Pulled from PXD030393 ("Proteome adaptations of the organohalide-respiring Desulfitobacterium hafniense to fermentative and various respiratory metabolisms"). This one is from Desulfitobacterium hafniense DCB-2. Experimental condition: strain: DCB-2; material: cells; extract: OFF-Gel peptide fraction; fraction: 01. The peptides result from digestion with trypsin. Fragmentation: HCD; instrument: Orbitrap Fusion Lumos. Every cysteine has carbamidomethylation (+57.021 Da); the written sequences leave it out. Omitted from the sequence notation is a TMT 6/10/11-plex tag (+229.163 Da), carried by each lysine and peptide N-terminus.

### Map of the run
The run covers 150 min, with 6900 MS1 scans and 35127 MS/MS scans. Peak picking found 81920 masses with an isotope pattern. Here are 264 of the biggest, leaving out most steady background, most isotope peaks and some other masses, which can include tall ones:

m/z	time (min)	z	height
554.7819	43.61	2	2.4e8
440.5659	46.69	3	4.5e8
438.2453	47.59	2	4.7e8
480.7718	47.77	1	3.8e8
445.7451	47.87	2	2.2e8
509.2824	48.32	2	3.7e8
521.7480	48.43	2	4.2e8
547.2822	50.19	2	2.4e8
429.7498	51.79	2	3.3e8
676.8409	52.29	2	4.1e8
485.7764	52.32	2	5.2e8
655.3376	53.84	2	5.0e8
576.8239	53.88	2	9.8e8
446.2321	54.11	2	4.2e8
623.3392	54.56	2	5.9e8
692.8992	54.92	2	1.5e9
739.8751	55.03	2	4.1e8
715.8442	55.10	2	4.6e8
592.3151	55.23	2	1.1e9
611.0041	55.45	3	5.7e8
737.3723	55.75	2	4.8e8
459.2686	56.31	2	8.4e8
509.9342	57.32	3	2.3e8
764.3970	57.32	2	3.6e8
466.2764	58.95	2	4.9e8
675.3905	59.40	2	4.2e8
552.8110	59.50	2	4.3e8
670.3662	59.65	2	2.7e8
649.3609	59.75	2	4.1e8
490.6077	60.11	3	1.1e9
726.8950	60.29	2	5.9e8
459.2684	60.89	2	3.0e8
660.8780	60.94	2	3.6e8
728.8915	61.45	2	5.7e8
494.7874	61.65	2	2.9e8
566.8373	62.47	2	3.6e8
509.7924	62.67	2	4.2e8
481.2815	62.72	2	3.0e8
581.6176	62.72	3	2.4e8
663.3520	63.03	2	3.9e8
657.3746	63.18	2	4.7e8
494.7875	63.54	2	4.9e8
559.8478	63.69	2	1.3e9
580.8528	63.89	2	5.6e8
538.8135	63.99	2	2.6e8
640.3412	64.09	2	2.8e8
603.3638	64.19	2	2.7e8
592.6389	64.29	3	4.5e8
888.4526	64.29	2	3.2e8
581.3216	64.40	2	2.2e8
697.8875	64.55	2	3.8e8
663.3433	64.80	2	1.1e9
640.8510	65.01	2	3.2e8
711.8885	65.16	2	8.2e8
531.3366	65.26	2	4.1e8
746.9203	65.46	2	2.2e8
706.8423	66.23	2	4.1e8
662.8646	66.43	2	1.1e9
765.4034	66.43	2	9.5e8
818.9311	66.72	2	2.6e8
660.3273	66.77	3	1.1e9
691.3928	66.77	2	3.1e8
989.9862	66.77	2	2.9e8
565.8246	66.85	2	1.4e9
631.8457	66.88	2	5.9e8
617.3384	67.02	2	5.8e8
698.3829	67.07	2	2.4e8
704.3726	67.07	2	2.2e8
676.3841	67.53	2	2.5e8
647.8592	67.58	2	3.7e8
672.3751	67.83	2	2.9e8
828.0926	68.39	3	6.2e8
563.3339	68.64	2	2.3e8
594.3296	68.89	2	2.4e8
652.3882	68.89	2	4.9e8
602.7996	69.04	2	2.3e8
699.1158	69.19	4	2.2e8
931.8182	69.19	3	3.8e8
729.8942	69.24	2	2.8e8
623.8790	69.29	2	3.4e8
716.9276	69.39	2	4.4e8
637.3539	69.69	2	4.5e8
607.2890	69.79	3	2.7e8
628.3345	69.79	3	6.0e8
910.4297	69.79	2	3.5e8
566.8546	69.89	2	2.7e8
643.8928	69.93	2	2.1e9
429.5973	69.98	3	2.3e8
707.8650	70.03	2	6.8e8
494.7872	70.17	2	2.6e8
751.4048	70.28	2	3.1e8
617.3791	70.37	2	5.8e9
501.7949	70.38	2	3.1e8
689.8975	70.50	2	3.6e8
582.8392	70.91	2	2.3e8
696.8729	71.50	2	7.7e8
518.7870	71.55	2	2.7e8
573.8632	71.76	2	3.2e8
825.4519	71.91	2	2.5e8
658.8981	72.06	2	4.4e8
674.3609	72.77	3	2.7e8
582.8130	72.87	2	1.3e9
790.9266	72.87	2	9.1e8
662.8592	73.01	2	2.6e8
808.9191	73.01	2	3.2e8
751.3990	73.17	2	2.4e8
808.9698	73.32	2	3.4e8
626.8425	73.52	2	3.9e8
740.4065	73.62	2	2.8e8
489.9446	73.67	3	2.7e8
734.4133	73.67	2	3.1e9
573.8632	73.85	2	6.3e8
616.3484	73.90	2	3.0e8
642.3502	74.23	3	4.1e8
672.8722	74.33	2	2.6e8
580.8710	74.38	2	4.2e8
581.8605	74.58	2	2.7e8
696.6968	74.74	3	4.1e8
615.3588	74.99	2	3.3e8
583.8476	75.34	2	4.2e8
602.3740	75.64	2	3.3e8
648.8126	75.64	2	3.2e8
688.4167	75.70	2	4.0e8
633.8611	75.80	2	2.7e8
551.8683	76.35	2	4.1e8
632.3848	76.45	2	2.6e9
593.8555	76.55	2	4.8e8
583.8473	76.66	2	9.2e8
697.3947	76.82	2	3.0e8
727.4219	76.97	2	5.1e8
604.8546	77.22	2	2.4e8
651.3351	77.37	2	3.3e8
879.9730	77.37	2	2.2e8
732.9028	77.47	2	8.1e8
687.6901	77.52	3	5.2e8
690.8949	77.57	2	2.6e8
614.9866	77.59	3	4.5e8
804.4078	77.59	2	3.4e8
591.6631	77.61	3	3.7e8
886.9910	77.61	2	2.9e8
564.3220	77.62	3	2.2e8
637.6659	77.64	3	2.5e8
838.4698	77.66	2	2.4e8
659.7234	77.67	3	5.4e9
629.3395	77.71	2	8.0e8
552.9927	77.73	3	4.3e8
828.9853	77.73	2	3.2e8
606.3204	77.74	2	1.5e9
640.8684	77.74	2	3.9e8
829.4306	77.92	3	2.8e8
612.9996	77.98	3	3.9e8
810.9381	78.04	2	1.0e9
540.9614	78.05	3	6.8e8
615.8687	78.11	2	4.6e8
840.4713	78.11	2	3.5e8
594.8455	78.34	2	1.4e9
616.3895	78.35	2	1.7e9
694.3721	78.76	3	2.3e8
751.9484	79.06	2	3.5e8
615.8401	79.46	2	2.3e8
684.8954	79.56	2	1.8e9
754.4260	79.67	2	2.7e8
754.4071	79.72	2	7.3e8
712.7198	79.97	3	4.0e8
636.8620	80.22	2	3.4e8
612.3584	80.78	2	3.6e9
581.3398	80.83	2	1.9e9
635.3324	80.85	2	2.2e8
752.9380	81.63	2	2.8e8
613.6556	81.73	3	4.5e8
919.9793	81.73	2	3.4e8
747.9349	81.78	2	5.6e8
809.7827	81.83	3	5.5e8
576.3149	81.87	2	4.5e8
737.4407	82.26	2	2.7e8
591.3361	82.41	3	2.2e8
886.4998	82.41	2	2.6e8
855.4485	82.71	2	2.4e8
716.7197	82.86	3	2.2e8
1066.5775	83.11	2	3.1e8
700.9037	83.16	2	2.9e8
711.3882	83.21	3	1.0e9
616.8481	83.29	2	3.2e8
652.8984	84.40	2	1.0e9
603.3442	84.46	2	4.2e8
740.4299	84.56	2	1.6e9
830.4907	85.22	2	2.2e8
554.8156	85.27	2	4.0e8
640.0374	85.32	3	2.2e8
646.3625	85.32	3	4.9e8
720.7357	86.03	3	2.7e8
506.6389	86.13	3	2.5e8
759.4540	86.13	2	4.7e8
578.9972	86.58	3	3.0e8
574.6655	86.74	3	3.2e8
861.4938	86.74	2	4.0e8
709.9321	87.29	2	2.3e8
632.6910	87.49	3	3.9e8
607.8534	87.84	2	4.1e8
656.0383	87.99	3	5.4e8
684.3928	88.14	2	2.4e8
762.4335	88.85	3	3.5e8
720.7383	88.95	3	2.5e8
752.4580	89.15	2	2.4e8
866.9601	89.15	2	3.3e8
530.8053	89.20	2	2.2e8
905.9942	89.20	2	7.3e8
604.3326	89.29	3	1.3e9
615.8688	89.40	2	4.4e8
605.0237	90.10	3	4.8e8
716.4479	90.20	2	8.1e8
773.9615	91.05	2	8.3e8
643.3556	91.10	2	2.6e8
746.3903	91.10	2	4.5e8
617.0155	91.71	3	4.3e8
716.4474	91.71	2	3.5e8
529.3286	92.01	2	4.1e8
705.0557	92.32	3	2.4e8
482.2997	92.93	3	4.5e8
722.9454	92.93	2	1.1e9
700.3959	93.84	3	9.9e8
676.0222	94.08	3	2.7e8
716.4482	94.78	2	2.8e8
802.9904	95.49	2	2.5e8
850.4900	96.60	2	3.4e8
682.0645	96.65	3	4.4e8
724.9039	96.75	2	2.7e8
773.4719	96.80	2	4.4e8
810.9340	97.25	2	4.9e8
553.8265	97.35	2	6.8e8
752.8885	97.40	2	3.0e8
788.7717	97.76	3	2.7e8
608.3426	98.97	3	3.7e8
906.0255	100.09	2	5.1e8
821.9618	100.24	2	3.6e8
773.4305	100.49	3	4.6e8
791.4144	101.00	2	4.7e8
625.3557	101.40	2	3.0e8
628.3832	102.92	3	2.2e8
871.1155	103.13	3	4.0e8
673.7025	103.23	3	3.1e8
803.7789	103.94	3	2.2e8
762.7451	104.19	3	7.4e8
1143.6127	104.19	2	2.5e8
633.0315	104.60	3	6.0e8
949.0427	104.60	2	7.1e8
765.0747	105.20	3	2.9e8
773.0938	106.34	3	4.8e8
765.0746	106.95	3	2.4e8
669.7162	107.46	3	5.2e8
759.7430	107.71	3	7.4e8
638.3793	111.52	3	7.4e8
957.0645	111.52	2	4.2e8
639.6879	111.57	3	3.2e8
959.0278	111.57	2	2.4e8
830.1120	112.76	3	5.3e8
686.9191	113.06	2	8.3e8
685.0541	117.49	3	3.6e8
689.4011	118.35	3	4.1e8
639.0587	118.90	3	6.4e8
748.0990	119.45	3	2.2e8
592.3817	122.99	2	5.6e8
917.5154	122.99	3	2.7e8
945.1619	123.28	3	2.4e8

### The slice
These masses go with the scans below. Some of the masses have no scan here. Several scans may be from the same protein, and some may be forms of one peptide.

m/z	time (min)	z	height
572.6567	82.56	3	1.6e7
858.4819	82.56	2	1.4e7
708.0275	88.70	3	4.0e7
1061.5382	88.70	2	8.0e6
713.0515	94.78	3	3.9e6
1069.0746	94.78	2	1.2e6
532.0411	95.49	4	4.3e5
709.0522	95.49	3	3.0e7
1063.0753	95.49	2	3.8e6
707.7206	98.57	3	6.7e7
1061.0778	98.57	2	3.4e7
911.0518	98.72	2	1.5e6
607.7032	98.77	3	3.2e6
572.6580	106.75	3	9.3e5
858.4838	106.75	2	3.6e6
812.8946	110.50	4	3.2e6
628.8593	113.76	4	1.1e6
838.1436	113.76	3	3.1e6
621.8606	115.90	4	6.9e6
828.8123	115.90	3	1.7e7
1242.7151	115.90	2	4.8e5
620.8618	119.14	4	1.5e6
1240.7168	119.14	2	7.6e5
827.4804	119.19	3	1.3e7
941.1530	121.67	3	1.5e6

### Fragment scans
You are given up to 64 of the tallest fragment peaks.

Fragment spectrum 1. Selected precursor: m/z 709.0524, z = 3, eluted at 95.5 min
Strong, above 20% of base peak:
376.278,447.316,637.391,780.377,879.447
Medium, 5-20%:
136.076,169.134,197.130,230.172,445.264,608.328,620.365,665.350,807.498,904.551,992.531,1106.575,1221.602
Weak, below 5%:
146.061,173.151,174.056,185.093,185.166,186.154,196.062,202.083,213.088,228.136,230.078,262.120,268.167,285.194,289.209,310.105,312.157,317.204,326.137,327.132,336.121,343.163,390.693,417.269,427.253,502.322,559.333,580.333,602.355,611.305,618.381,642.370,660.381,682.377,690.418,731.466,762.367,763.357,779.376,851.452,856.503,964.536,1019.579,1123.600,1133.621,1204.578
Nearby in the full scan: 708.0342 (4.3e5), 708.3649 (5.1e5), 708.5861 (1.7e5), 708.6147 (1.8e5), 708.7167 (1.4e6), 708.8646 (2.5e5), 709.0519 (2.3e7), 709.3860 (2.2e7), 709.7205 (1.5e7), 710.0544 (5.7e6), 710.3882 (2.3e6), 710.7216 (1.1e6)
Fragment ions:
  376.278 y1+
  447.316 y2+
  637.391 y3+
  807.498 y5+
  904.551 y6+
  1019.579 y7+
  1133.621 y8+
  317.204 b1+
  445.264 b2+
  608.328 b3+
  665.350 b4+
  780.377 b5+
  879.447 b6+
  992.531 b7+
  1106.575 b8+
  1221.602 b9+
  620.365 y3-NH3+
  690.418 y4-H2O+
  427.253 b2-H2O+
  762.367 b5-H2O+
  763.357 b5-NH3+
  1204.578 b9-NH3+
  289.209 a1+
  417.269 a2+
  580.333 a3+
  851.452 a6+
  964.536 a7+
  169.134 internal PV-CO
  185.093 internal DP-CO
  197.130 internal PV
  202.083 internal ND-CO
  213.088 internal DP
  228.136 internal IN
  230.078 internal ND
  262.120 internal AW[Trp->Kynurenin]
  268.167 internal PVA
  312.157 internal DPV
  327.132 internal NDP
  336.121 internal YGD
  343.163 internal IND
  136.076 immonium Y
  230.172 tag ion
Likeliest peptide: SQYGDVINDPVAW[Trp->Kynurenin]AK, probability 0.90

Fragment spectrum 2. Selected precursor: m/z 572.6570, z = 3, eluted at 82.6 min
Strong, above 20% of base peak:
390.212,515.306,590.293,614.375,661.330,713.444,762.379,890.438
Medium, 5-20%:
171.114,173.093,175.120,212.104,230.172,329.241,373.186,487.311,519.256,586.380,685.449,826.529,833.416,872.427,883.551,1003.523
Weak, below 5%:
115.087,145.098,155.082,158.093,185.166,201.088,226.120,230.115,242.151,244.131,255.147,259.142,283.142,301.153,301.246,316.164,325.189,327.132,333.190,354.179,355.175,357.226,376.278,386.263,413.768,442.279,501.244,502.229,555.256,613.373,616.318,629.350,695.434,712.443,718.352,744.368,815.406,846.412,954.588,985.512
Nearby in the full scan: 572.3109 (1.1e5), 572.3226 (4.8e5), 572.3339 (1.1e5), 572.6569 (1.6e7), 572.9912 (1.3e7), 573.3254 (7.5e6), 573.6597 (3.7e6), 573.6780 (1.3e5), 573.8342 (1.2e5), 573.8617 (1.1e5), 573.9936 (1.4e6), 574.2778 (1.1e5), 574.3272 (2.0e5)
Fragment ions:
  175.120 y1+
  333.190 y3+
  390.212 y4+
  519.256 y5+
  590.293 y6+
  661.330 y7+
  762.379 y8+
  833.416 y9+
  890.438 y10+
  1003.523 y11+
  329.241 b1+
  386.263 b2+
  515.306 b3+
  614.375 b4+
  713.444 b5+
  826.529 b6+
  883.551 b7+
  954.588 b8+
  158.093 y1-NH3+
  259.142 y2-NH3+
  316.164 y3-NH3+
  373.186 y4-NH3+
  501.244 y5-H2O+
  502.229 y5-NH3+
  744.368 y8-H2O+
  815.406 y9-H2O+
  872.427 y10-H2O+
  985.512 y11-H2O+
  695.434 b5-H2O+
  301.246 a1+
  487.311 a3+
  586.380 a4+
  685.449 a5+
  145.098 internal AT-CO
  155.082 internal AT-H2O
  171.114 internal IG
  173.093 internal AT
  201.088 internal AE
  212.104 internal GAT-H2O
  226.120 internal ATA-H2O
  230.115 internal GAT
  242.151 internal IGA
  244.131 internal ATA
  301.153 internal GATA
  230.172 tag ion
Likeliest peptide: VGEVVIGATAAEGGTR, probability 0.99

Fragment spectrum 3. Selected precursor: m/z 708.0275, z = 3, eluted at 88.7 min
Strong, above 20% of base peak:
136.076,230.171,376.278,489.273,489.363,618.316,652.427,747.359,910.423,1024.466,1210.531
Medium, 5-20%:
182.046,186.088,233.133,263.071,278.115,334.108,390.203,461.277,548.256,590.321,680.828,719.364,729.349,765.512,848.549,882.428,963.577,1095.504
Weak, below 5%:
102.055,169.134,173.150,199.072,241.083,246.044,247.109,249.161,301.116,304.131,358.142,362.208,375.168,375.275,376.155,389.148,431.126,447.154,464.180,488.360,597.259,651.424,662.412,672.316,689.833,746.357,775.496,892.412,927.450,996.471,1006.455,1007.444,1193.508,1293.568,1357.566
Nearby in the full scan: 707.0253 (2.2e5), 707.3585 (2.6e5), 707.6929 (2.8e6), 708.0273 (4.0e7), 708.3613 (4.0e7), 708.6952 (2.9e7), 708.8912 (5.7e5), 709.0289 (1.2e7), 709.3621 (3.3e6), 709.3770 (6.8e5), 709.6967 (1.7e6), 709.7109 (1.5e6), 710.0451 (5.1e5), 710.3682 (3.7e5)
Fragment ions:
  376.278 y1+
  489.363 y2+
  652.427 y3+
  765.512 y4+
  390.203 b1+
  489.273 b2+
  618.316 b3+
  747.359 b4+
  910.423 b5+
  1024.466 b6+
  1095.504 b7+
  1210.531 b8+
  1357.566 b9+
  848.549 y5-CH4SO+
  963.577 y6-CH4SO+
  729.349 b4-H2O+
  892.412 b5-H2O+
  1006.455 b6-H2O+
  1007.444 b6-NH3+
  1193.508 b8-NH3+
  1293.568 b9-CH4SO+
  362.208 a1+
  461.277 a2+
  590.321 a3+
  719.364 a4+
  882.428 a5+
  996.471 a6+
  186.088 internal NA
  263.071 internal DM[Oxidation]
  278.115 internal YN
  301.116 internal NAD
  334.108 internal ADM[Oxidation]
  376.155 internal DM[Oxidation]I
  464.180 internal YNAD
  102.055 immonium E
  136.076 immonium Y
  230.171 tag ion
Likeliest peptide: CVEEYNADM[Oxidation]IYLK, probability 0.99

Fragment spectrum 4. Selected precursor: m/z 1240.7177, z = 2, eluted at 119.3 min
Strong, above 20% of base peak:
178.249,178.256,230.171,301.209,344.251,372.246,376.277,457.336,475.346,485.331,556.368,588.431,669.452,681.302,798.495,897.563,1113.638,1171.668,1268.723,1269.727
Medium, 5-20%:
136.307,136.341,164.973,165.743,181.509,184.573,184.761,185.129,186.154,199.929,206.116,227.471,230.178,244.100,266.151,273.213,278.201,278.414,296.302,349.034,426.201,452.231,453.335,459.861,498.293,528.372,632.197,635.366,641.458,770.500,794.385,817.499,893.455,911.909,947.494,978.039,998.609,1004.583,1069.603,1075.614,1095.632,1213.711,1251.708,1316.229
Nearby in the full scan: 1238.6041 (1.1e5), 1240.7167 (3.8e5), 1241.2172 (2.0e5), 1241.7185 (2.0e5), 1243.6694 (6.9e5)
Fragment ions:
  376.277 y1+
  475.346 y2+
  588.431 y3+
  817.499 y5+
  1171.668 y8+
  1268.723 y9+
  301.209 b1+
  372.246 b2+
  485.331 b3+
  556.368 b4+
  669.452 b5+
  798.495 b6+
  897.563 b7+
  998.609 b8+
  1113.638 b9+
  1251.708 y9-NH3+
  1095.632 b9-H2O+
  273.213 a1+
  344.251 a2+
  457.336 a3+
  528.372 a4+
  641.458 a5+
  770.500 a6+
  185.129 internal AI
  266.151 internal PPA
  452.231 internal PPAW
  681.302 internal PPAWND
  230.171 tag ion
  1269.727 y9+ isotope
Likeliest peptide: AAIALEVTDVPPAWNDIVK, probability 0.99

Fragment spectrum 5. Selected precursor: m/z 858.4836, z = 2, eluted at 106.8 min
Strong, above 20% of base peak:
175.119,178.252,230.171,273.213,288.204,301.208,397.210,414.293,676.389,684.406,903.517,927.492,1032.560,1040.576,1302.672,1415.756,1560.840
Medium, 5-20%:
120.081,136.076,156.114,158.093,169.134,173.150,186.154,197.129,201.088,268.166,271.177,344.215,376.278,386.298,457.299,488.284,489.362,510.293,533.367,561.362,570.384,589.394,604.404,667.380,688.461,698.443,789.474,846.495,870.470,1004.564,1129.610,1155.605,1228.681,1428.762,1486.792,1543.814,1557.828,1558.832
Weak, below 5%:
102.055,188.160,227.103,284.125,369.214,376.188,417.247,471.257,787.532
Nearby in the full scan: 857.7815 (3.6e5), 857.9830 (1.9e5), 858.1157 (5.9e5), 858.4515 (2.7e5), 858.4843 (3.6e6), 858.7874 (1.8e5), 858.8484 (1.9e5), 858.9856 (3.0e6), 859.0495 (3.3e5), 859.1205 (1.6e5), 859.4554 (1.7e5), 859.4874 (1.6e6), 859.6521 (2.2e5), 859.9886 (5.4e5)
Fragment ions:
  175.119 y1+
  288.204 y2+
  417.247 y3+
  488.284 y4+
  684.406 y6+
  870.470 y8+
  927.492 y9+
  1040.576 y10+
  1155.605 y11+
  1302.672 y12+
  1415.756 y13+
  301.208 b1+
  414.293 b2+
  561.362 b3+
  676.389 b4+
  789.474 b5+
  846.495 b6+
  903.517 b7+
  1032.560 b8+
  1129.610 b9+
  1228.681 b10+
  1428.762 b12+
  158.093 y1-NH3+
  271.177 y2-NH3+
  471.257 y4-NH3+
  667.380 y6-NH3+
  273.213 a1+
  386.298 a2+
  533.367 a3+
  1004.564 a8+
  169.134 internal PV-CO
  197.129 internal PV
  201.088 internal AE
  227.103 internal EP
  268.166 internal PVA
  284.125 internal GEP
  376.188 internal LFD
  397.210 internal EPVA
  510.293 internal PVAEI
  102.055 immonium E
  120.081 immonium F
  230.171 tag ion
Likeliest peptide: ALFDLGGEPVAEIR, probability 0.99

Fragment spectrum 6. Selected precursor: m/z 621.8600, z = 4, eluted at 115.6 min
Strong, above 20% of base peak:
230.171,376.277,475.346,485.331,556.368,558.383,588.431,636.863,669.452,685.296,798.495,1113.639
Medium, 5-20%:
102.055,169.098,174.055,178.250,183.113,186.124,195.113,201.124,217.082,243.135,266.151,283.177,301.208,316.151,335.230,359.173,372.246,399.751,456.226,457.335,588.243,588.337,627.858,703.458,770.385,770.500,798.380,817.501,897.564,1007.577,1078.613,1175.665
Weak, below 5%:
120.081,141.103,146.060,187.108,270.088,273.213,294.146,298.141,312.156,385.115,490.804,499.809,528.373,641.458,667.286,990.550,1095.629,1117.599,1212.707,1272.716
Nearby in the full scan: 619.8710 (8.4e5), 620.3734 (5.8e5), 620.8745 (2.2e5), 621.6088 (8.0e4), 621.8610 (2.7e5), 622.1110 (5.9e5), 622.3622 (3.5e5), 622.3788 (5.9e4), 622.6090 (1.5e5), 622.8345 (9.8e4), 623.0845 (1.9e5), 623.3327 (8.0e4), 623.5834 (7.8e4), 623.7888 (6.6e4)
Compared with scan 4, this peptide measures about 3.99 Da heavier. Recurring here: scan 4's b5+, b6+, b7+, b9+, y1+, y2+, y3+ and y5+. Shifted by that mass: that scan's y8+ to 1175.665, y9+ to 1272.716.
Fragment ions:
  376.277 y1+
  475.346 y2+
  588.431 y3+
  703.458 y4+
  817.501 y5+
  1007.577 y6+
  1078.613 y7+
  1175.665 y8+
  588.337 y8++
  1272.716 y9+
  636.863 y9++
  301.208 b1+
  372.246 b2+
  485.331 b3+
  556.368 b4+
  669.452 b5+
  798.495 b6+
  897.564 b7+
  1113.639 b9+
  1212.707 b10+
  990.550 y6-NH3+
  627.858 y9-H2O++
  1095.629 b9-H2O+
  273.213 a1+
  457.335 a3+
  528.373 a4+
  641.458 a5+
  770.500 a6+
  141.103 internal PA-CO
  169.098 internal PA
  183.113 internal VT-H2O
  195.113 internal PP
  201.124 internal VT
  217.082 internal TD
  243.135 internal LE
  266.151 internal PPA
  298.141 internal VTD-H2O
  312.156 internal DVP
  316.151 internal VTD
  359.173 internal PAW[Trp->Kynurenin]
  456.226 internal PPAW[Trp->Kynurenin]
  588.243 internal PAW[Trp->Kynurenin]ND
  685.296 internal PPAW[Trp->Kynurenin]ND
  102.055 immonium E
  230.171 tag ion
Likeliest peptide: AAIALEVTDVPPAW[Trp->Kynurenin]NDIVK, probability 0.90

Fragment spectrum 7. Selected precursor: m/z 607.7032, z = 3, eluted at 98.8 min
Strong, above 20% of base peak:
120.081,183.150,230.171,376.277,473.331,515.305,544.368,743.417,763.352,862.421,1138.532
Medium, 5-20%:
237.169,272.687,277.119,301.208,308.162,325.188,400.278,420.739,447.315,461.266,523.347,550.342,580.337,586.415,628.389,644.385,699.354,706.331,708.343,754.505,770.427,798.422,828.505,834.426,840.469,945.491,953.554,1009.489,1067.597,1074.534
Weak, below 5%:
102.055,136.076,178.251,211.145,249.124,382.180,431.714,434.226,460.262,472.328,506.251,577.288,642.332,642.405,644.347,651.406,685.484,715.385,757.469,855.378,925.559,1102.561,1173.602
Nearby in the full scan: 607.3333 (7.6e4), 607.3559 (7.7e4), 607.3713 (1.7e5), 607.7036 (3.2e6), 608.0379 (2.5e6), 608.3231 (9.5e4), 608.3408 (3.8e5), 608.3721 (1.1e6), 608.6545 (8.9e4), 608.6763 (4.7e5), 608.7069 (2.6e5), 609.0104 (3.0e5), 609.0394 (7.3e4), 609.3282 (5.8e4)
Fragment ions:
  376.277 y1+
  447.315 y2+
  544.368 y3+
  272.687 y3++
  754.505 y5+
  301.208 b1+
  400.278 b2+
  515.305 b3+
  628.389 b4+
  743.417 b5+
  840.469 b6+
  953.554 b7+
  1067.597 b8+
  925.559 a7+
  325.188 internal PIN
  230.171 tag ion
Likeliest peptide: AVDIDPINPIPAK, probability 0.99
Further peaks fit a co-eluting peptide: M[Oxidation]EAEGVFEVLPK, charge 3, m/z 608.34; its peaks: y2+ 473.331, b2+ 506.251, b3+ 577.288, y3+ 586.415, y4+ 685.484, b4+ 706.331, b5+ 763.352, b6+ 862.421, b7+ 1009.489, b8+ 1138.532

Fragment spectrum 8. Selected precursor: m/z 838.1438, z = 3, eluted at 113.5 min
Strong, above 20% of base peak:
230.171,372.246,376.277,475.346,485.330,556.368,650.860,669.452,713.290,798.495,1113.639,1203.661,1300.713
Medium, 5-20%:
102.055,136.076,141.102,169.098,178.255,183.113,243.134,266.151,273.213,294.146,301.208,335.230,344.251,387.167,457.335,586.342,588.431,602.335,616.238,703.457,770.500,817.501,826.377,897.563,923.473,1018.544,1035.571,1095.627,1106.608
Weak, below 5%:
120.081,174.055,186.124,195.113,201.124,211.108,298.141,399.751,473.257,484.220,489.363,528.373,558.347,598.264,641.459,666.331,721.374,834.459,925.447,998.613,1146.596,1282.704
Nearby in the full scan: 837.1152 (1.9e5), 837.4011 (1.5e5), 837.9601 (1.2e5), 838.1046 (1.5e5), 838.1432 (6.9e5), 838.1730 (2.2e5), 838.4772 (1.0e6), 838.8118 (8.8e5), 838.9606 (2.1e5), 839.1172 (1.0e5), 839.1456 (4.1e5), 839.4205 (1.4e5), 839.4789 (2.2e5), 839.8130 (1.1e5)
Relative to scan 4, this peptide measures about 31.99 Da heavier. The peaks in common include scan 4's b6+, b7+, b8+, b9+, y1+, y2+, y3+ and y5+. Moved by the same mass: scan 4's y8+ to 1203.661, y9+ to 1300.713.
Fragment ions:
  376.277 y1+
  475.346 y2+
  588.431 y3+
  703.457 y4+
  817.501 y5+
  1035.571 y6+
  1106.608 y7+
  1203.661 y8+
  602.335 y8++
  1300.713 y9+
  650.860 y9++
  301.208 b1+
  372.246 b2+
  485.330 b3+
  556.368 b4+
  669.452 b5+
  798.495 b6+
  897.563 b7+
  998.613 b8+
  1113.639 b9+
  1018.544 y6-NH3+
  1282.704 y9-H2O+
  1095.627 b9-H2O+
  273.213 a1+
  344.251 a2+
  457.335 a3+
  528.373 a4+
  641.459 a5+
  770.500 a6+
  141.102 internal PA-CO
  169.098 internal PA
  183.113 internal VT-H2O
  195.113 internal PP
  201.124 internal VT
  243.134 internal LE
  266.151 internal PPA
  387.167 internal PAW[Dioxidation]
  484.220 internal PPAW[Dioxidation]
  598.264 internal PPAW[Dioxidation]N
  616.238 internal PAW[Dioxidation]ND
  713.290 internal PPAW[Dioxidation]ND
  102.055 immonium E
  230.171 tag ion
Likeliest peptide: AAIALEVTDVPPAW[Dioxidation]NDIVK, probability 0.90

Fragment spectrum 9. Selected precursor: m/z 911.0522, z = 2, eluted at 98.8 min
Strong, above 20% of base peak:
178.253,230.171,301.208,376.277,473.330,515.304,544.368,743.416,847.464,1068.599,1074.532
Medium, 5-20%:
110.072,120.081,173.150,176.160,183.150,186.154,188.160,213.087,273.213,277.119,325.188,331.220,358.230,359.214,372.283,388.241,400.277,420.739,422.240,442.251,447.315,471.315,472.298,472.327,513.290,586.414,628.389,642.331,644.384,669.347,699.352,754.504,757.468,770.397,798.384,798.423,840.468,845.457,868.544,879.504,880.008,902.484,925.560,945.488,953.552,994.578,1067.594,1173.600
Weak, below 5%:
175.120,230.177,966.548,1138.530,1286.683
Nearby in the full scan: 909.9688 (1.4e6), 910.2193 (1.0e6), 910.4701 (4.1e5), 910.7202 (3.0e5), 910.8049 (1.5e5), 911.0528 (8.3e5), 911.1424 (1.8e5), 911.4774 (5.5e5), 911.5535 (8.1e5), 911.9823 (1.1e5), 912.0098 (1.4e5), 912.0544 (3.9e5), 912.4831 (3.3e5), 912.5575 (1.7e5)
The same neutral mass as scan 7, at another charge and at about the same time. Shared peaks include that scan's b5+, b6+, b7+, b8+, y1+, y2+, y3+ and y5+.
Fragment ions:
  376.277 y1+
  447.315 y2+
  544.368 y3+
  754.504 y5+
  868.544 y6+
  301.208 b1+
  400.277 b2+
  515.304 b3+
  628.389 b4+
  743.416 b5+
  840.468 b6+
  953.552 b7+
  1067.594 b8+
  273.213 a1+
  372.283 a2+
  925.560 a7+
  213.087 internal DP
  325.188 internal PIN
  422.240 internal PINP
  230.171 tag ion
Likeliest peptide: AVDIDPINPIPAK, probability 0.99

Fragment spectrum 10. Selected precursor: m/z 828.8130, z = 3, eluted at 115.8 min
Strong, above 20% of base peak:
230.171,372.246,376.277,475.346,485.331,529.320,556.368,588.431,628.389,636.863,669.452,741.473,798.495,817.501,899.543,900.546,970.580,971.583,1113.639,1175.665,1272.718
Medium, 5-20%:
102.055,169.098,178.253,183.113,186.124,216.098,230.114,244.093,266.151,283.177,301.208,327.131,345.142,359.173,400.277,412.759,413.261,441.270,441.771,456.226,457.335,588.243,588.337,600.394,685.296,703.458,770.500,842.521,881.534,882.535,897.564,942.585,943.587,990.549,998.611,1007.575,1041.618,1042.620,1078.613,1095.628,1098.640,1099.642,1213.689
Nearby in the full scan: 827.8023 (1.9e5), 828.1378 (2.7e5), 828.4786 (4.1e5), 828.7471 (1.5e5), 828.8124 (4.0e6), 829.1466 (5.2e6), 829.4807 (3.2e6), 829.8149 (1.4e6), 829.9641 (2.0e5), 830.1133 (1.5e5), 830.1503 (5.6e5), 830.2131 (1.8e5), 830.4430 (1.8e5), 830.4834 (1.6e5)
Same neutral mass as scan 6, at another charge and at about the same time. Shared peaks include that scan's y4+, y5+, y6+, y7+, y8+, y8++, y9+ and y9++.
Fragment ions:
  376.277 y1+
  475.346 y2+
  588.431 y3+
  703.458 y4+
  817.501 y5+
  1007.575 y6+
  1078.613 y7+
  1175.665 y8+
  588.337 y8++
  1272.718 y9+
  636.863 y9++
  301.208 b1+
  372.246 b2+
  485.331 b3+
  556.368 b4+
  669.452 b5+
  798.495 b6+
  897.564 b7+
  998.611 b8+
  1113.639 b9+
  990.549 y6-NH3+
  1095.628 b9-H2O+
  457.335 a3+
  770.500 a6+
  169.098 internal PA
  266.151 internal PPA
  359.173 internal PAW[Trp->Kynurenin]
  456.226 internal PPAW[Trp->Kynurenin]
  588.243 internal PAW[Trp->Kynurenin]ND
  685.296 internal PPAW[Trp->Kynurenin]ND
  102.055 immonium E
  230.171 tag ion
Likeliest peptide: AAIALEVTDVPPAW[Trp->Kynurenin]NDIVK, probability 0.90

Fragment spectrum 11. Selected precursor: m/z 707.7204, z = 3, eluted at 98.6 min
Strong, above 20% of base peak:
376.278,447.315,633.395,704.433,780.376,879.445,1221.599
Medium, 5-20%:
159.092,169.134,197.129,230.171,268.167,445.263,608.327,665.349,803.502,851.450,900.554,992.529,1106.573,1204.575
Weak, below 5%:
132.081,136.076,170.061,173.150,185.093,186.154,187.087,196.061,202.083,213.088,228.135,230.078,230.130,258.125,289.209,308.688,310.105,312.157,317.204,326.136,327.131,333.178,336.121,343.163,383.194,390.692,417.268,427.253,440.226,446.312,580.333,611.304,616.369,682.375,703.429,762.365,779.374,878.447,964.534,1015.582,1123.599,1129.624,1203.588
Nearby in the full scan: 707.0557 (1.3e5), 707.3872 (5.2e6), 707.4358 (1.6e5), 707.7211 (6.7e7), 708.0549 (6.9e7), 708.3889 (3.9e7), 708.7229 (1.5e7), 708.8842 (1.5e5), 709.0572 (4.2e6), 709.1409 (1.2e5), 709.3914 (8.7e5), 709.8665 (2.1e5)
Against scan 1, the neutral mass is about 4.00 Da lighter. Shared peaks include scan 1's b4+, b5+, b6+, b7+, b8+, b9+, y1+ and y2+. Moved by the same mass: scan 1's y3+ to 633.395, y5+ to 803.502, y6+ to 900.554, y7+ to 1015.582, y8+ to 1129.624.
Fragment ions:
  376.278 y1+
  447.315 y2+
  633.395 y3+
  704.433 y4+
  803.502 y5+
  900.554 y6+
  1015.582 y7+
  1129.624 y8+
  317.204 b1+
  445.263 b2+
  608.327 b3+
  665.349 b4+
  780.376 b5+
  879.445 b6+
  992.529 b7+
  1106.573 b8+
  1221.599 b9+
  616.369 y3-NH3+
  308.688 y3-NH3++
  427.253 b2-H2O+
  762.365 b5-H2O+
  1203.588 b9-H2O+
  1204.575 b9-NH3+
  289.209 a1+
  417.268 a2+
  580.333 a3+
  851.450 a6+
  964.534 a7+
  169.134 internal PV-CO
  185.093 internal DP-CO
  197.129 internal PV
  202.083 internal ND-CO
  213.088 internal DP
  228.135 internal IN
  230.078 internal ND
  230.130 internal AW-CO
  258.125 internal AW
  268.167 internal PVA
  312.157 internal DPV
  327.131 internal NDP
  336.121 internal YGD
  343.163 internal IND
  383.194 internal DPVA
  136.076 immonium Y
  159.092 immonium W
  230.171 tag ion
Likeliest peptide: SQYGDVINDPVAWAK, probability 0.99

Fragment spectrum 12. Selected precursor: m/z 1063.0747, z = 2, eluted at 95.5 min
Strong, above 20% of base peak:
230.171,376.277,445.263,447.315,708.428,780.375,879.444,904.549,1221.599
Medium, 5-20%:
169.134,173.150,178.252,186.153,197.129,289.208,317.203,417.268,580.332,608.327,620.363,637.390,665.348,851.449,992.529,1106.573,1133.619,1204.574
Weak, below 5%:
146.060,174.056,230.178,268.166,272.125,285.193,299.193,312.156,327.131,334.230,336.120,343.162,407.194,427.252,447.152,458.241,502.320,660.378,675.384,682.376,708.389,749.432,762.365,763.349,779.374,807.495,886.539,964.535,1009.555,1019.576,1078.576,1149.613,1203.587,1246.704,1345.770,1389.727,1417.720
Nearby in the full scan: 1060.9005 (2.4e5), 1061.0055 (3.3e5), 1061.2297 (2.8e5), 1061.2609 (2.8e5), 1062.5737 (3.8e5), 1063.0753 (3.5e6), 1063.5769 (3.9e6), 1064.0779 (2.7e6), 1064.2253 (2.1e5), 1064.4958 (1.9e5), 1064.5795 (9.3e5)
Same neutral mass as scan 1, at another charge and at about the same time. The peaks in common include that scan's b9+, y1+, y2+, y3+, y5+, y6+, y7+ and y8+.
Fragment ions:
  376.277 y1+
  447.315 y2+
  637.390 y3+
  708.428 y4+
  807.495 y5+
  904.549 y6+
  1019.576 y7+
  1133.619 y8+
  1246.704 y9+
  1345.770 y10+
  317.203 b1+
  445.263 b2+
  608.327 b3+
  665.348 b4+
  780.375 b5+
  879.444 b6+
  992.529 b7+
  1106.573 b8+
  1221.599 b9+
  1417.720 b11+
  620.363 y3-NH3+
  427.252 b2-H2O+
  762.365 b5-H2O+
  763.349 b5-NH3+
  1203.587 b9-H2O+
  1204.574 b9-NH3+
  289.208 a1+
  417.268 a2+
  580.332 a3+
  851.449 a6+
  964.535 a7+
  1078.576 a8+
  1389.727 a11+
  169.134 internal PV-CO
  197.129 internal PV
  268.166 internal PVA
  272.125 internal GDV
  312.156 internal DPV
  327.131 internal NDP
  336.120 internal YGD
  343.162 internal IND
  458.241 internal PVAW[Trp->Kynurenin]
  230.171 tag ion
Likeliest peptide: SQYGDVINDPVAW[Trp->Kynurenin]AK, probability 0.90

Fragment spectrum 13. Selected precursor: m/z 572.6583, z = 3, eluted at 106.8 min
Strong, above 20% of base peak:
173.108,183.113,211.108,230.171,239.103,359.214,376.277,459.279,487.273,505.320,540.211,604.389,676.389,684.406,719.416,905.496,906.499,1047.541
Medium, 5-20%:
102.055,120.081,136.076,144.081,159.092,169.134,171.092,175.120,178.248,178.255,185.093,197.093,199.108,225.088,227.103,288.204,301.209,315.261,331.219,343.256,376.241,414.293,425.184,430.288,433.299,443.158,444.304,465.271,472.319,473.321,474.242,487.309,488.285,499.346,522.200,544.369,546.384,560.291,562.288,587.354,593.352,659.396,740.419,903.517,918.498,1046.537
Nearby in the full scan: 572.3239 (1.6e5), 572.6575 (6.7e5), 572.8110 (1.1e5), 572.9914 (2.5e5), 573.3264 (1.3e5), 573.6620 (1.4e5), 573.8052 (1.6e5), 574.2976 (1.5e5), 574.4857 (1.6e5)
The same neutral mass as scan 5, in a different charge state and at about the same time. The peaks in common include scan 5's b1+, b2+, b4+, b7+, y1+, y2+, y4+ and y6+.
Fragment ions:
  175.120 y1+
  288.204 y2+
  488.285 y4+
  587.354 y5+
  684.406 y6+
  301.209 b1+
  414.293 b2+
  676.389 b4+
  903.517 b7+
  102.055 immonium E
  120.081 immonium F
  230.171 tag ion
Likeliest peptide: ALFDLGGEPVAEIR, probability 0.90

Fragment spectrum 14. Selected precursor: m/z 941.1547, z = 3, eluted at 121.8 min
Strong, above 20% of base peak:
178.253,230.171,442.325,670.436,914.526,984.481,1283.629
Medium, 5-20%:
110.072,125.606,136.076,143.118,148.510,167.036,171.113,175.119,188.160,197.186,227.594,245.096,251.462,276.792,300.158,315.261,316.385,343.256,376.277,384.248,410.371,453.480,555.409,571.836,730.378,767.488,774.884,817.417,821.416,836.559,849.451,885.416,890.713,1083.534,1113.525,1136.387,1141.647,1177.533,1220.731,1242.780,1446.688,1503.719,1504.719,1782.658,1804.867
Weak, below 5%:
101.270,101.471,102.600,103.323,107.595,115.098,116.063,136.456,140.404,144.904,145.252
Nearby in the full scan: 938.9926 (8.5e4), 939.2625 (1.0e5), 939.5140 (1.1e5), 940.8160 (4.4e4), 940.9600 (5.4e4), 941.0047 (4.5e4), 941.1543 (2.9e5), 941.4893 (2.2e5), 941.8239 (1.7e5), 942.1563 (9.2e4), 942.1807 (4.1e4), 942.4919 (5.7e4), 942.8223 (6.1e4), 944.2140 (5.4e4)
Fragment ions:
  175.119 y1+
  885.416 y7+
  1177.533 y9+
  343.256 b1+
  442.325 b2+
  555.409 b3+
  670.436 b4+
  767.488 b5+
  914.526 b6+
  1141.647 b9+
  821.416 y7-CH4SO+
  984.481 y8-CH4SO+
  1113.525 y9-CH4SO+
  1283.629 y11-CH4SO+
  1446.688 y12-CH4SO+
  1503.719 y13-CH4SO+
  315.261 a1+
  300.158 internal GIE
  136.076 immonium Y
  230.171 tag ion
Likeliest peptide: IVIDPM[Oxidation]IGGLGYGIEYAYSIM[Oxidation]ER, probability 0.90

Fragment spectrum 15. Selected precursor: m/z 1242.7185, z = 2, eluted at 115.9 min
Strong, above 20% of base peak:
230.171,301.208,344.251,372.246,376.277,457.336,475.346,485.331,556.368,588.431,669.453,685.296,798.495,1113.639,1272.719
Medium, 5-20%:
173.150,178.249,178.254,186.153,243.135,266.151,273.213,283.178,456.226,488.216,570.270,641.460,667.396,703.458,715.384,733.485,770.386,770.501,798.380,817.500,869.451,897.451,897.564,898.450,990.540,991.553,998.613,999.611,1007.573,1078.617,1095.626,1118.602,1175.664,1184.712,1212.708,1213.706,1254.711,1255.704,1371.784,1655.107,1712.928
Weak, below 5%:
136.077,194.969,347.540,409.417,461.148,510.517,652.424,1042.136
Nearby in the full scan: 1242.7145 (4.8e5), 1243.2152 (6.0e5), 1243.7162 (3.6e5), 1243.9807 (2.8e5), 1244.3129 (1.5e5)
Same neutral mass as scan 10, in a different charge state and at about the same time. Shared peaks include that scan's y2+, y3+, y4+, y5+, y6+, y7+, y8+ and y9+.
Fragment ions:
  376.277 y1+
  475.346 y2+
  588.431 y3+
  703.458 y4+
  817.500 y5+
  1007.573 y6+
  1078.617 y7+
  1175.664 y8+
  1272.719 y9+
  1371.784 y10+
  301.208 b1+
  372.246 b2+
  485.331 b3+
  556.368 b4+
  669.453 b5+
  798.495 b6+
  897.564 b7+
  998.613 b8+
  1113.639 b9+
  1212.708 b10+
  1254.711 y9-H2O+
  1255.704 y9-NH3+
  991.553 y16-H2O++
  1095.626 b9-H2O+
  273.213 a1+
  344.251 a2+
  457.336 a3+
  641.460 a5+
  770.501 a6+
  1184.712 a10+
  243.135 internal LE
  266.151 internal PPA
  456.226 internal PPAW[Trp->Kynurenin]
  570.270 internal PPAW[Trp->Kynurenin]N
  685.296 internal PPAW[Trp->Kynurenin]ND
  230.171 tag ion
  999.611 b8+ isotope
  1213.706 b10+ isotope
Likeliest peptide: AAIALEVTDVPPAW[Trp->Kynurenin]NDIVK, probability 0.90

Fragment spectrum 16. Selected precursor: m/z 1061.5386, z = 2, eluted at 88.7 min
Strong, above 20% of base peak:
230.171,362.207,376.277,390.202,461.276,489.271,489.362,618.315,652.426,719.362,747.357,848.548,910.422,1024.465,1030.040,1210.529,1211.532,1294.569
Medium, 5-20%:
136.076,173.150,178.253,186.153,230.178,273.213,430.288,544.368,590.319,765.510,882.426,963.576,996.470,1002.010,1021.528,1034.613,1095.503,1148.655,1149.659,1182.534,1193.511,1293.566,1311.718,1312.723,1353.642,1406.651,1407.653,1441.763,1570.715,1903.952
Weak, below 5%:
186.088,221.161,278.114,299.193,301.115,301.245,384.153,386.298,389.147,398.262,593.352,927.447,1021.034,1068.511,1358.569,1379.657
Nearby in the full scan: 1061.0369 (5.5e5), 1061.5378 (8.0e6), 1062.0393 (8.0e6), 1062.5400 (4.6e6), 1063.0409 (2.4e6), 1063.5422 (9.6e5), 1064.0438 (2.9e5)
Same neutral mass as scan 3, in a different charge state and at about the same time. The peaks in common include scan 3's b5+, b6+, b7+, b8+, y1+, y2+, y3+ and y4+.
Fragment ions:
  376.277 y1+
  489.362 y2+
  652.426 y3+
  765.510 y4+
  390.202 b1+
  489.271 b2+
  618.315 b3+
  747.357 b4+
  910.422 b5+
  1024.465 b6+
  1095.503 b7+
  1210.529 b8+
  848.548 y5-CH4SO+
  963.576 y6-CH4SO+
  1034.613 y7-CH4SO+
  1148.655 y8-CH4SO+
  1311.718 y9-CH4SO+
  1193.511 b8-NH3+
  1293.566 b9-CH4SO+
  1406.651 b10-CH4SO+
  362.207 a1+
  461.276 a2+
  590.319 a3+
  719.362 a4+
  882.426 a5+
  996.470 a6+
  1182.534 a8+
  186.088 internal NA
  278.114 internal YN
  301.115 internal NAD
  136.076 immonium Y
  230.171 tag ion
  1149.659 y8-CH4SO+ isotope
  1211.532 b8+ isotope
  1294.569 b9-CH4SO+ isotope
  1312.723 y9-CH4SO+ isotope
  1407.653 b10-CH4SO+ isotope
Likeliest peptide: CVEEYNADM[Oxidation]IYLK, probability 0.99

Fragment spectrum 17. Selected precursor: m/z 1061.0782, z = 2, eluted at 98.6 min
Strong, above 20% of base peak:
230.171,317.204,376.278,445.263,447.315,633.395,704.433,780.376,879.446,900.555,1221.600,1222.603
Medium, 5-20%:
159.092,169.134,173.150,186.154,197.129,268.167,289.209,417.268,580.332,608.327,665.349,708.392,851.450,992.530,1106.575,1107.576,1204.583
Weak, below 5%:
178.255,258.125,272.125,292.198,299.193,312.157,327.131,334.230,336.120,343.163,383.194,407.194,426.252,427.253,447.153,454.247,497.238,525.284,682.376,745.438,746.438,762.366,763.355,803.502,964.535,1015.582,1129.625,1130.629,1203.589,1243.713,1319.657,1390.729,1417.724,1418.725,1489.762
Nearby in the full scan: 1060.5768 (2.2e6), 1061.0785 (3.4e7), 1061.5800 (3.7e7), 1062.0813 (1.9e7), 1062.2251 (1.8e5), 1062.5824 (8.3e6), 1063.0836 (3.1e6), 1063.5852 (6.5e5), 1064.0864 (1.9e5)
Same neutral mass as scan 11, at another charge and at about the same time. The peaks in common include that scan's y1+, y2+, y3+, y4+, y5+, y6+, y7+ and y8+.
Fragment ions:
  376.278 y1+
  447.315 y2+
  633.395 y3+
  704.433 y4+
  803.502 y5+
  900.555 y6+
  1015.582 y7+
  1129.625 y8+
  317.204 b1+
  445.263 b2+
  608.327 b3+
  665.349 b4+
  780.376 b5+
  879.446 b6+
  992.530 b7+
  1106.575 b8+
  1221.600 b9+
  1417.724 b11+
  427.253 b2-H2O+
  762.366 b5-H2O+
  763.355 b5-NH3+
  1203.589 b9-H2O+
  1204.583 b9-NH3+
  289.209 a1+
  417.268 a2+
  580.332 a3+
  851.450 a6+
  964.535 a7+
  169.134 internal PV-CO
  197.129 internal PV
  258.125 internal AW
  268.167 internal PVA
  272.125 internal GDV
  312.157 internal DPV
  327.131 internal NDP
  336.120 internal YGD
  343.163 internal IND
  383.194 internal DPVA
  454.247 internal PVAW
  525.284 internal PVAWA
  159.092 immonium W
  230.171 tag ion
  1107.576 b8+ isotope
  1130.629 y8+ isotope
  1222.603 b9+ isotope
Likeliest peptide: SQYGDVINDPVAWAK, probability 0.99

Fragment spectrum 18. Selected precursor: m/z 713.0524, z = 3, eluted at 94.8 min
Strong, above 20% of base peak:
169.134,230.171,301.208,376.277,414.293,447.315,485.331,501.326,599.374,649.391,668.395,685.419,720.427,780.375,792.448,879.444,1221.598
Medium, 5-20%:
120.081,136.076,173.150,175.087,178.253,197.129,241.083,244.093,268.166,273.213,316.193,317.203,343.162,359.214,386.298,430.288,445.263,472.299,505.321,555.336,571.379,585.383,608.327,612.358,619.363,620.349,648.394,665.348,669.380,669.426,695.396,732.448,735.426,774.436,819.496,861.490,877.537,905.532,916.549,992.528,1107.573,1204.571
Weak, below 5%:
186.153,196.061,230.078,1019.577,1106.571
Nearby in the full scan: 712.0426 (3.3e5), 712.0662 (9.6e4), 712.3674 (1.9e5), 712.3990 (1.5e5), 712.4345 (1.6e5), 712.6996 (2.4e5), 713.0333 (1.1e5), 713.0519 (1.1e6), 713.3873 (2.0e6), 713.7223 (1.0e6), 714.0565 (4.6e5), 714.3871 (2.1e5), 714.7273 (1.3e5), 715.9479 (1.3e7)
Against scan 17, this peptide measures about 15.99 Da heavier. The peaks in common include that scan's b4+, b5+, b6+, b7+, b8+, b9+, y1+ and y2+. Moved by the same mass: that scan's y3+ to 649.391, y4+ to 720.427, y5+ to 819.496, y6+ to 916.549.
Fragment ions:
  376.277 y1+
  447.315 y2+
  649.391 y3+
  720.427 y4+
  819.496 y5+
  916.549 y6+
  317.203 b1+
  445.263 b2+
  608.327 b3+
  665.348 b4+
  780.375 b5+
  879.444 b6+
  992.528 b7+
  1106.571 b8+
  1221.598 b9+
  430.288 y2-NH3+
  1204.571 b9-NH3+
  268.166 internal PVA
  343.162 internal IND
  136.076 immonium Y
  230.171 tag ion
  1107.573 b8+ isotope
Likeliest peptide: SQYGDVINDPVAW[Oxidation]AK, probability 0.90

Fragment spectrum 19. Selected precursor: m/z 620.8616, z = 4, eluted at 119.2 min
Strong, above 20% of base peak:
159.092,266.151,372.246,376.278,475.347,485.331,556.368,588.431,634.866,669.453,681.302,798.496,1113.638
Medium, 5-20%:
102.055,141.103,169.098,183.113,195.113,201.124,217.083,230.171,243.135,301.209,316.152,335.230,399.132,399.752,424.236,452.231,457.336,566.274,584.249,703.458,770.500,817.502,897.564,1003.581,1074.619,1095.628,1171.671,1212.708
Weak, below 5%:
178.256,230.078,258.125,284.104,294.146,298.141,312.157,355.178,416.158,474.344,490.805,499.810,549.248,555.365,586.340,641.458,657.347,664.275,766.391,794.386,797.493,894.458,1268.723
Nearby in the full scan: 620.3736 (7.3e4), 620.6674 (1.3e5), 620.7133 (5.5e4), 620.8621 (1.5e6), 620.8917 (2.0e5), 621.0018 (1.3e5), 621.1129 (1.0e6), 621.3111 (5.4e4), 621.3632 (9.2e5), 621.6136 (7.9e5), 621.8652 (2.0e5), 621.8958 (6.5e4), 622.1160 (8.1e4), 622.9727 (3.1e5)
The same neutral mass as scan 4, at another charge and at about the same time. Shared peaks include scan 4's b7+, b9+, y1+, y2+, y3+, y5+, y8+ and y9+.
Fragment ions:
  376.278 y1+
  475.347 y2+
  588.431 y3+
  703.458 y4+
  817.502 y5+
  1003.581 y6+
  1074.619 y7+
  1171.671 y8+
  586.340 y8++
  1268.723 y9+
  634.866 y9++
  301.209 b1+
  372.246 b2+
  485.331 b3+
  556.368 b4+
  669.453 b5+
  798.496 b6+
  897.564 b7+
  1113.638 b9+
  1212.708 b10+
  1095.628 b9-H2O+
  457.336 a3+
  641.458 a5+
  770.500 a6+
  141.103 internal PA-CO
  169.098 internal PA
  183.113 internal VT-H2O
  195.113 internal PP
  201.124 internal VT
  217.083 internal TD
  230.078 internal ND
  243.135 internal LE
  258.125 internal AW
  266.151 internal PPA
  298.141 internal VTD-H2O
  312.157 internal DVP
  316.152 internal VTD
  355.178 internal PAW
  416.158 internal WND
  452.231 internal PPAW
  566.274 internal PPAWN
  584.249 internal PAWND
  681.302 internal PPAWND
  102.055 immonium E
  159.092 immonium W
  230.171 tag ion
Likeliest peptide: AAIALEVTDVPPAWNDIVK, probability 0.99

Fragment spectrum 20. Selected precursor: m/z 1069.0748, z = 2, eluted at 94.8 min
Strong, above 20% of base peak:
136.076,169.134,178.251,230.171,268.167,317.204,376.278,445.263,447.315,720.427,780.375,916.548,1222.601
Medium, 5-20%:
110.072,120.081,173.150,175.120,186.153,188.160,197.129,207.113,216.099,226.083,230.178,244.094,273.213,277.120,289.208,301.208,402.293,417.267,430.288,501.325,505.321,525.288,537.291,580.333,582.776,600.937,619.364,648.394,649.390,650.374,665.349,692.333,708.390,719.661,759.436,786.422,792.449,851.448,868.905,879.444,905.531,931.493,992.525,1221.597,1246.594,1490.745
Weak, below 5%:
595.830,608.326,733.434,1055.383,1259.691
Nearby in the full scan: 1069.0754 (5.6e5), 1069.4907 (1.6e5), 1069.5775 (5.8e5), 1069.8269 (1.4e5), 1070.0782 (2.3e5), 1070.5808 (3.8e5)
The same neutral mass as scan 18, at another charge and at about the same time. Shared peaks include scan 18's b6+, b7+, b9+, y1+, y2+, y3+, y4+ and y6+.
Fragment ions:
  376.278 y1+
  447.315 y2+
  649.390 y3+
  720.427 y4+
  916.548 y6+
  317.204 b1+
  445.263 b2+
  608.326 b3+
  665.349 b4+
  780.375 b5+
  879.444 b6+
  992.525 b7+
  1221.597 b9+
  430.288 y2-NH3+
  289.208 a1+
  417.267 a2+
  580.333 a3+
  851.448 a6+
  169.134 internal PV-CO
  197.129 internal PV
  268.167 internal PVA
  136.076 immonium Y
  230.171 tag ion
  1222.601 b9+ isotope
Likeliest peptide: SQYGDVINDPVAW[Oxidation]AK, probability 0.90

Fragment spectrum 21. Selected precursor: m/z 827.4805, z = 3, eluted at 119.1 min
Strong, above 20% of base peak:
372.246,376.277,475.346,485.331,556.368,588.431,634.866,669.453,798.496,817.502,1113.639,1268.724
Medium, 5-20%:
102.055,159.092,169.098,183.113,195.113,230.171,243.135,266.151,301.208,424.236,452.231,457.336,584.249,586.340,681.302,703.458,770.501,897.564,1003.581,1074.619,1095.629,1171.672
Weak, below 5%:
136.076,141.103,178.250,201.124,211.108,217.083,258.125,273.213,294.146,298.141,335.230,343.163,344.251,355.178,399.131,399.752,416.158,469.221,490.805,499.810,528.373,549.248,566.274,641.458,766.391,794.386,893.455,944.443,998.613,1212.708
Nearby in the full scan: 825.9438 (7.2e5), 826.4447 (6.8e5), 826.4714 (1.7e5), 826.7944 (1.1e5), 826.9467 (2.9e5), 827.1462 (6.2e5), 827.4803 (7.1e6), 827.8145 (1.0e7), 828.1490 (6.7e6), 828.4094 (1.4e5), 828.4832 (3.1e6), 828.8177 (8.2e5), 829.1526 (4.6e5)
The same neutral mass as scan 4, in a different charge state and at about the same time. Recurring here: that scan's b8+, b9+, y1+, y2+, y3+, y5+, y8+ and y9+.
Fragment ions:
  376.277 y1+
  475.346 y2+
  588.431 y3+
  703.458 y4+
  817.502 y5+
  1003.581 y6+
  1074.619 y7+
  1171.672 y8+
  586.340 y8++
  1268.724 y9+
  634.866 y9++
  301.208 b1+
  372.246 b2+
  485.331 b3+
  556.368 b4+
  669.453 b5+
  798.496 b6+
  897.564 b7+
  998.613 b8+
  1113.639 b9+
  1212.708 b10+
  1095.629 b9-H2O+
  273.213 a1+
  344.251 a2+
  457.336 a3+
  528.373 a4+
  641.458 a5+
  770.501 a6+
  141.103 internal PA-CO
  169.098 internal PA
  183.113 internal VT-H2O
  195.113 internal PP
  201.124 internal VT
  217.083 internal TD
  243.135 internal LE
  258.125 internal AW
  266.151 internal PPA
  343.163 internal NDI
  355.178 internal PAW
  416.158 internal WND
  452.231 internal PPAW
  469.221 internal PAWN
  566.274 internal PPAWN
  584.249 internal PAWND
  681.302 internal PPAWND
  102.055 immonium E
  159.092 immonium W
  230.171 tag ion
Likeliest peptide: AAIALEVTDVPPAWNDIVK, probability 0.99

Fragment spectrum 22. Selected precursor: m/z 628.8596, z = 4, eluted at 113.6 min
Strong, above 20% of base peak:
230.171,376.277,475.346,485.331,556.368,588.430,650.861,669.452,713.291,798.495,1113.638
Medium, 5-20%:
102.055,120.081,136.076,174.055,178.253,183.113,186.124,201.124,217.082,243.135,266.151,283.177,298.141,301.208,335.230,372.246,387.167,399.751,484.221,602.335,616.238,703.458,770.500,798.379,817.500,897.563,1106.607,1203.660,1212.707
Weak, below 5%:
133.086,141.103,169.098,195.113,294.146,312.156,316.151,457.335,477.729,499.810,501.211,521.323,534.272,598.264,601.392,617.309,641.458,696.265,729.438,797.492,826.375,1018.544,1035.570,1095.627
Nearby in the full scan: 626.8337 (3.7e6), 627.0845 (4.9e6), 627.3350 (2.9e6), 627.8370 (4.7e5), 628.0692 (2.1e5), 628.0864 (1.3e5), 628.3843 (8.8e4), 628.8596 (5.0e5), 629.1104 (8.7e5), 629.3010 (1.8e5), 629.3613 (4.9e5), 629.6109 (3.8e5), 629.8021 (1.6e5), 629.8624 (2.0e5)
The same neutral mass as scan 8, at another charge and at about the same time. Recurring here: scan 8's y3+, y4+, y5+, y6+, y7+, y8+, y8++ and y9++.
Fragment ions:
  376.277 y1+
  475.346 y2+
  588.430 y3+
  703.458 y4+
  817.500 y5+
  1035.570 y6+
  1106.607 y7+
  1203.660 y8+
  602.335 y8++
  650.861 y9++
  301.208 b1+
  372.246 b2+
  485.331 b3+
  556.368 b4+
  669.452 b5+
  798.495 b6+
  897.563 b7+
  1113.638 b9+
  1212.707 b10+
  1018.544 y6-NH3+
  1095.627 b9-H2O+
  457.335 a3+
  641.458 a5+
  770.500 a6+
  141.103 internal PA-CO
  169.098 internal PA
  183.113 internal VT-H2O
  195.113 internal PP
  201.124 internal VT
  217.082 internal TD
  243.135 internal LE
  266.151 internal PPA
  298.141 internal VTD-H2O
  312.156 internal DVP
  316.151 internal VTD
  387.167 internal PAW[Dioxidation]
  484.221 internal PPAW[Dioxidation]
  501.211 internal PAW[Dioxidation]N
  598.264 internal PPAW[Dioxidation]N
  616.238 internal PAW[Dioxidation]ND
  713.291 internal PPAW[Dioxidation]ND
  102.055 immonium E
  230.171 tag ion
Likeliest peptide: AAIALEVTDVPPAW[Dioxidation]NDIVK, probability 0.90

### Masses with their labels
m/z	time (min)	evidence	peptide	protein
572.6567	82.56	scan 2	VGEVVIGATAAEGGTR	CO dehydrogenase/acetyl-CoA synthase delta subunit, TIM barrel (B8FX98)
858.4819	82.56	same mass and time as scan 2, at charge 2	VGEVVIGATAAEGGTR	CO dehydrogenase/acetyl-CoA synthase delta subunit, TIM barrel (B8FX98)
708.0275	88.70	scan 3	CVEEYNADM[Oxidation]IYLK	CO dehydrogenase/acetyl-CoA synthase delta subunit, TIM barrel (B8FX98)
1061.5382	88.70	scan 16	CVEEYNADM[Oxidation]IYLK	CO dehydrogenase/acetyl-CoA synthase delta subunit, TIM barrel (B8FX98)
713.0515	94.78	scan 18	SQYGDVINDPVAW[Oxidation]AK	CO dehydrogenase/acetyl-CoA synthase delta subunit, TIM barrel (B8FX98)
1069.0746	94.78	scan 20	SQYGDVINDPVAW[Oxidation]AK	CO dehydrogenase/acetyl-CoA synthase delta subunit, TIM barrel (B8FX98)
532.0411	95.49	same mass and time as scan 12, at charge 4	SQYGDVINDPVAW[Trp->Kynurenin]AK	CO dehydrogenase/acetyl-CoA synthase delta subunit, TIM barrel (B8FX98)
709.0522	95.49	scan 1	SQYGDVINDPVAW[Trp->Kynurenin]AK	CO dehydrogenase/acetyl-CoA synthase delta subunit, TIM barrel (B8FX98)
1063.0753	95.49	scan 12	SQYGDVINDPVAW[Trp->Kynurenin]AK	CO dehydrogenase/acetyl-CoA synthase delta subunit, TIM barrel (B8FX98)
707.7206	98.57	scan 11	SQYGDVINDPVAWAK	CO dehydrogenase/acetyl-CoA synthase delta subunit, TIM barrel (B8FX98)
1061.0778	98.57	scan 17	SQYGDVINDPVAWAK	CO dehydrogenase/acetyl-CoA synthase delta subunit, TIM barrel (B8FX98)
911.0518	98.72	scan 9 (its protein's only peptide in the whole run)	AVDIDPINPIPAK	TPR repeat-containing protein (B8G0J9) (rests on one peptide)
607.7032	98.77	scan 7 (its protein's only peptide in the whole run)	AVDIDPINPIPAK	TPR repeat-containing protein (B8G0J9) (rests on one peptide)
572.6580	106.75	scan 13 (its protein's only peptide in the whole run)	ALFDLGGEPVAEIR	Cobyrinic acid ac-diamide synthase (B8FRP9) (rests on one peptide)
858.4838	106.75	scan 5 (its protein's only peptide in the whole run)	ALFDLGGEPVAEIR	Cobyrinic acid ac-diamide synthase (B8FRP9) (rests on one peptide)
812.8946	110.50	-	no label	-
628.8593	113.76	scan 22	AAIALEVTDVPPAW[Dioxidation]NDIVK	CO dehydrogenase/acetyl-CoA synthase delta subunit, TIM barrel (B8FX98)
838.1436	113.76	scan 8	AAIALEVTDVPPAW[Dioxidation]NDIVK	CO dehydrogenase/acetyl-CoA synthase delta subunit, TIM barrel (B8FX98)
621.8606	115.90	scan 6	AAIALEVTDVPPAW[Trp->Kynurenin]NDIVK	CO dehydrogenase/acetyl-CoA synthase delta subunit, TIM barrel (B8FX98)
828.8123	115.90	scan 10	AAIALEVTDVPPAW[Trp->Kynurenin]NDIVK	CO dehydrogenase/acetyl-CoA synthase delta subunit, TIM barrel (B8FX98)
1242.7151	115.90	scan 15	AAIALEVTDVPPAW[Trp->Kynurenin]NDIVK	CO dehydrogenase/acetyl-CoA synthase delta subunit, TIM barrel (B8FX98)
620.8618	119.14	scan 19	AAIALEVTDVPPAWNDIVK	CO dehydrogenase/acetyl-CoA synthase delta subunit, TIM barrel (B8FX98)
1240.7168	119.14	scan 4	AAIALEVTDVPPAWNDIVK	CO dehydrogenase/acetyl-CoA synthase delta subunit, TIM barrel (B8FX98)
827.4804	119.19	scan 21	AAIALEVTDVPPAWNDIVK	CO dehydrogenase/acetyl-CoA synthase delta subunit, TIM barrel (B8FX98)
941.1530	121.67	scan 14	IVIDPM[Oxidation]IGGLGYGIEYAYSIM[Oxidation]ER	CO dehydrogenase/acetyl-CoA synthase delta subunit, TIM barrel (B8FX98)

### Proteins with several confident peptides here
- Scans 1, 2, 3, 4, 6, 8, 10, 11, 12, 14, 15, 16, 17, 18, 19, 20, 21 and 22: 5 peptides of CO dehydrogenase/acetyl-CoA synthase delta subunit, TIM barrel (Dhaf_2793, B8FX98). These scans cover residues 14-29, 54-87, 89-101 and 211-233 of its 322 residues.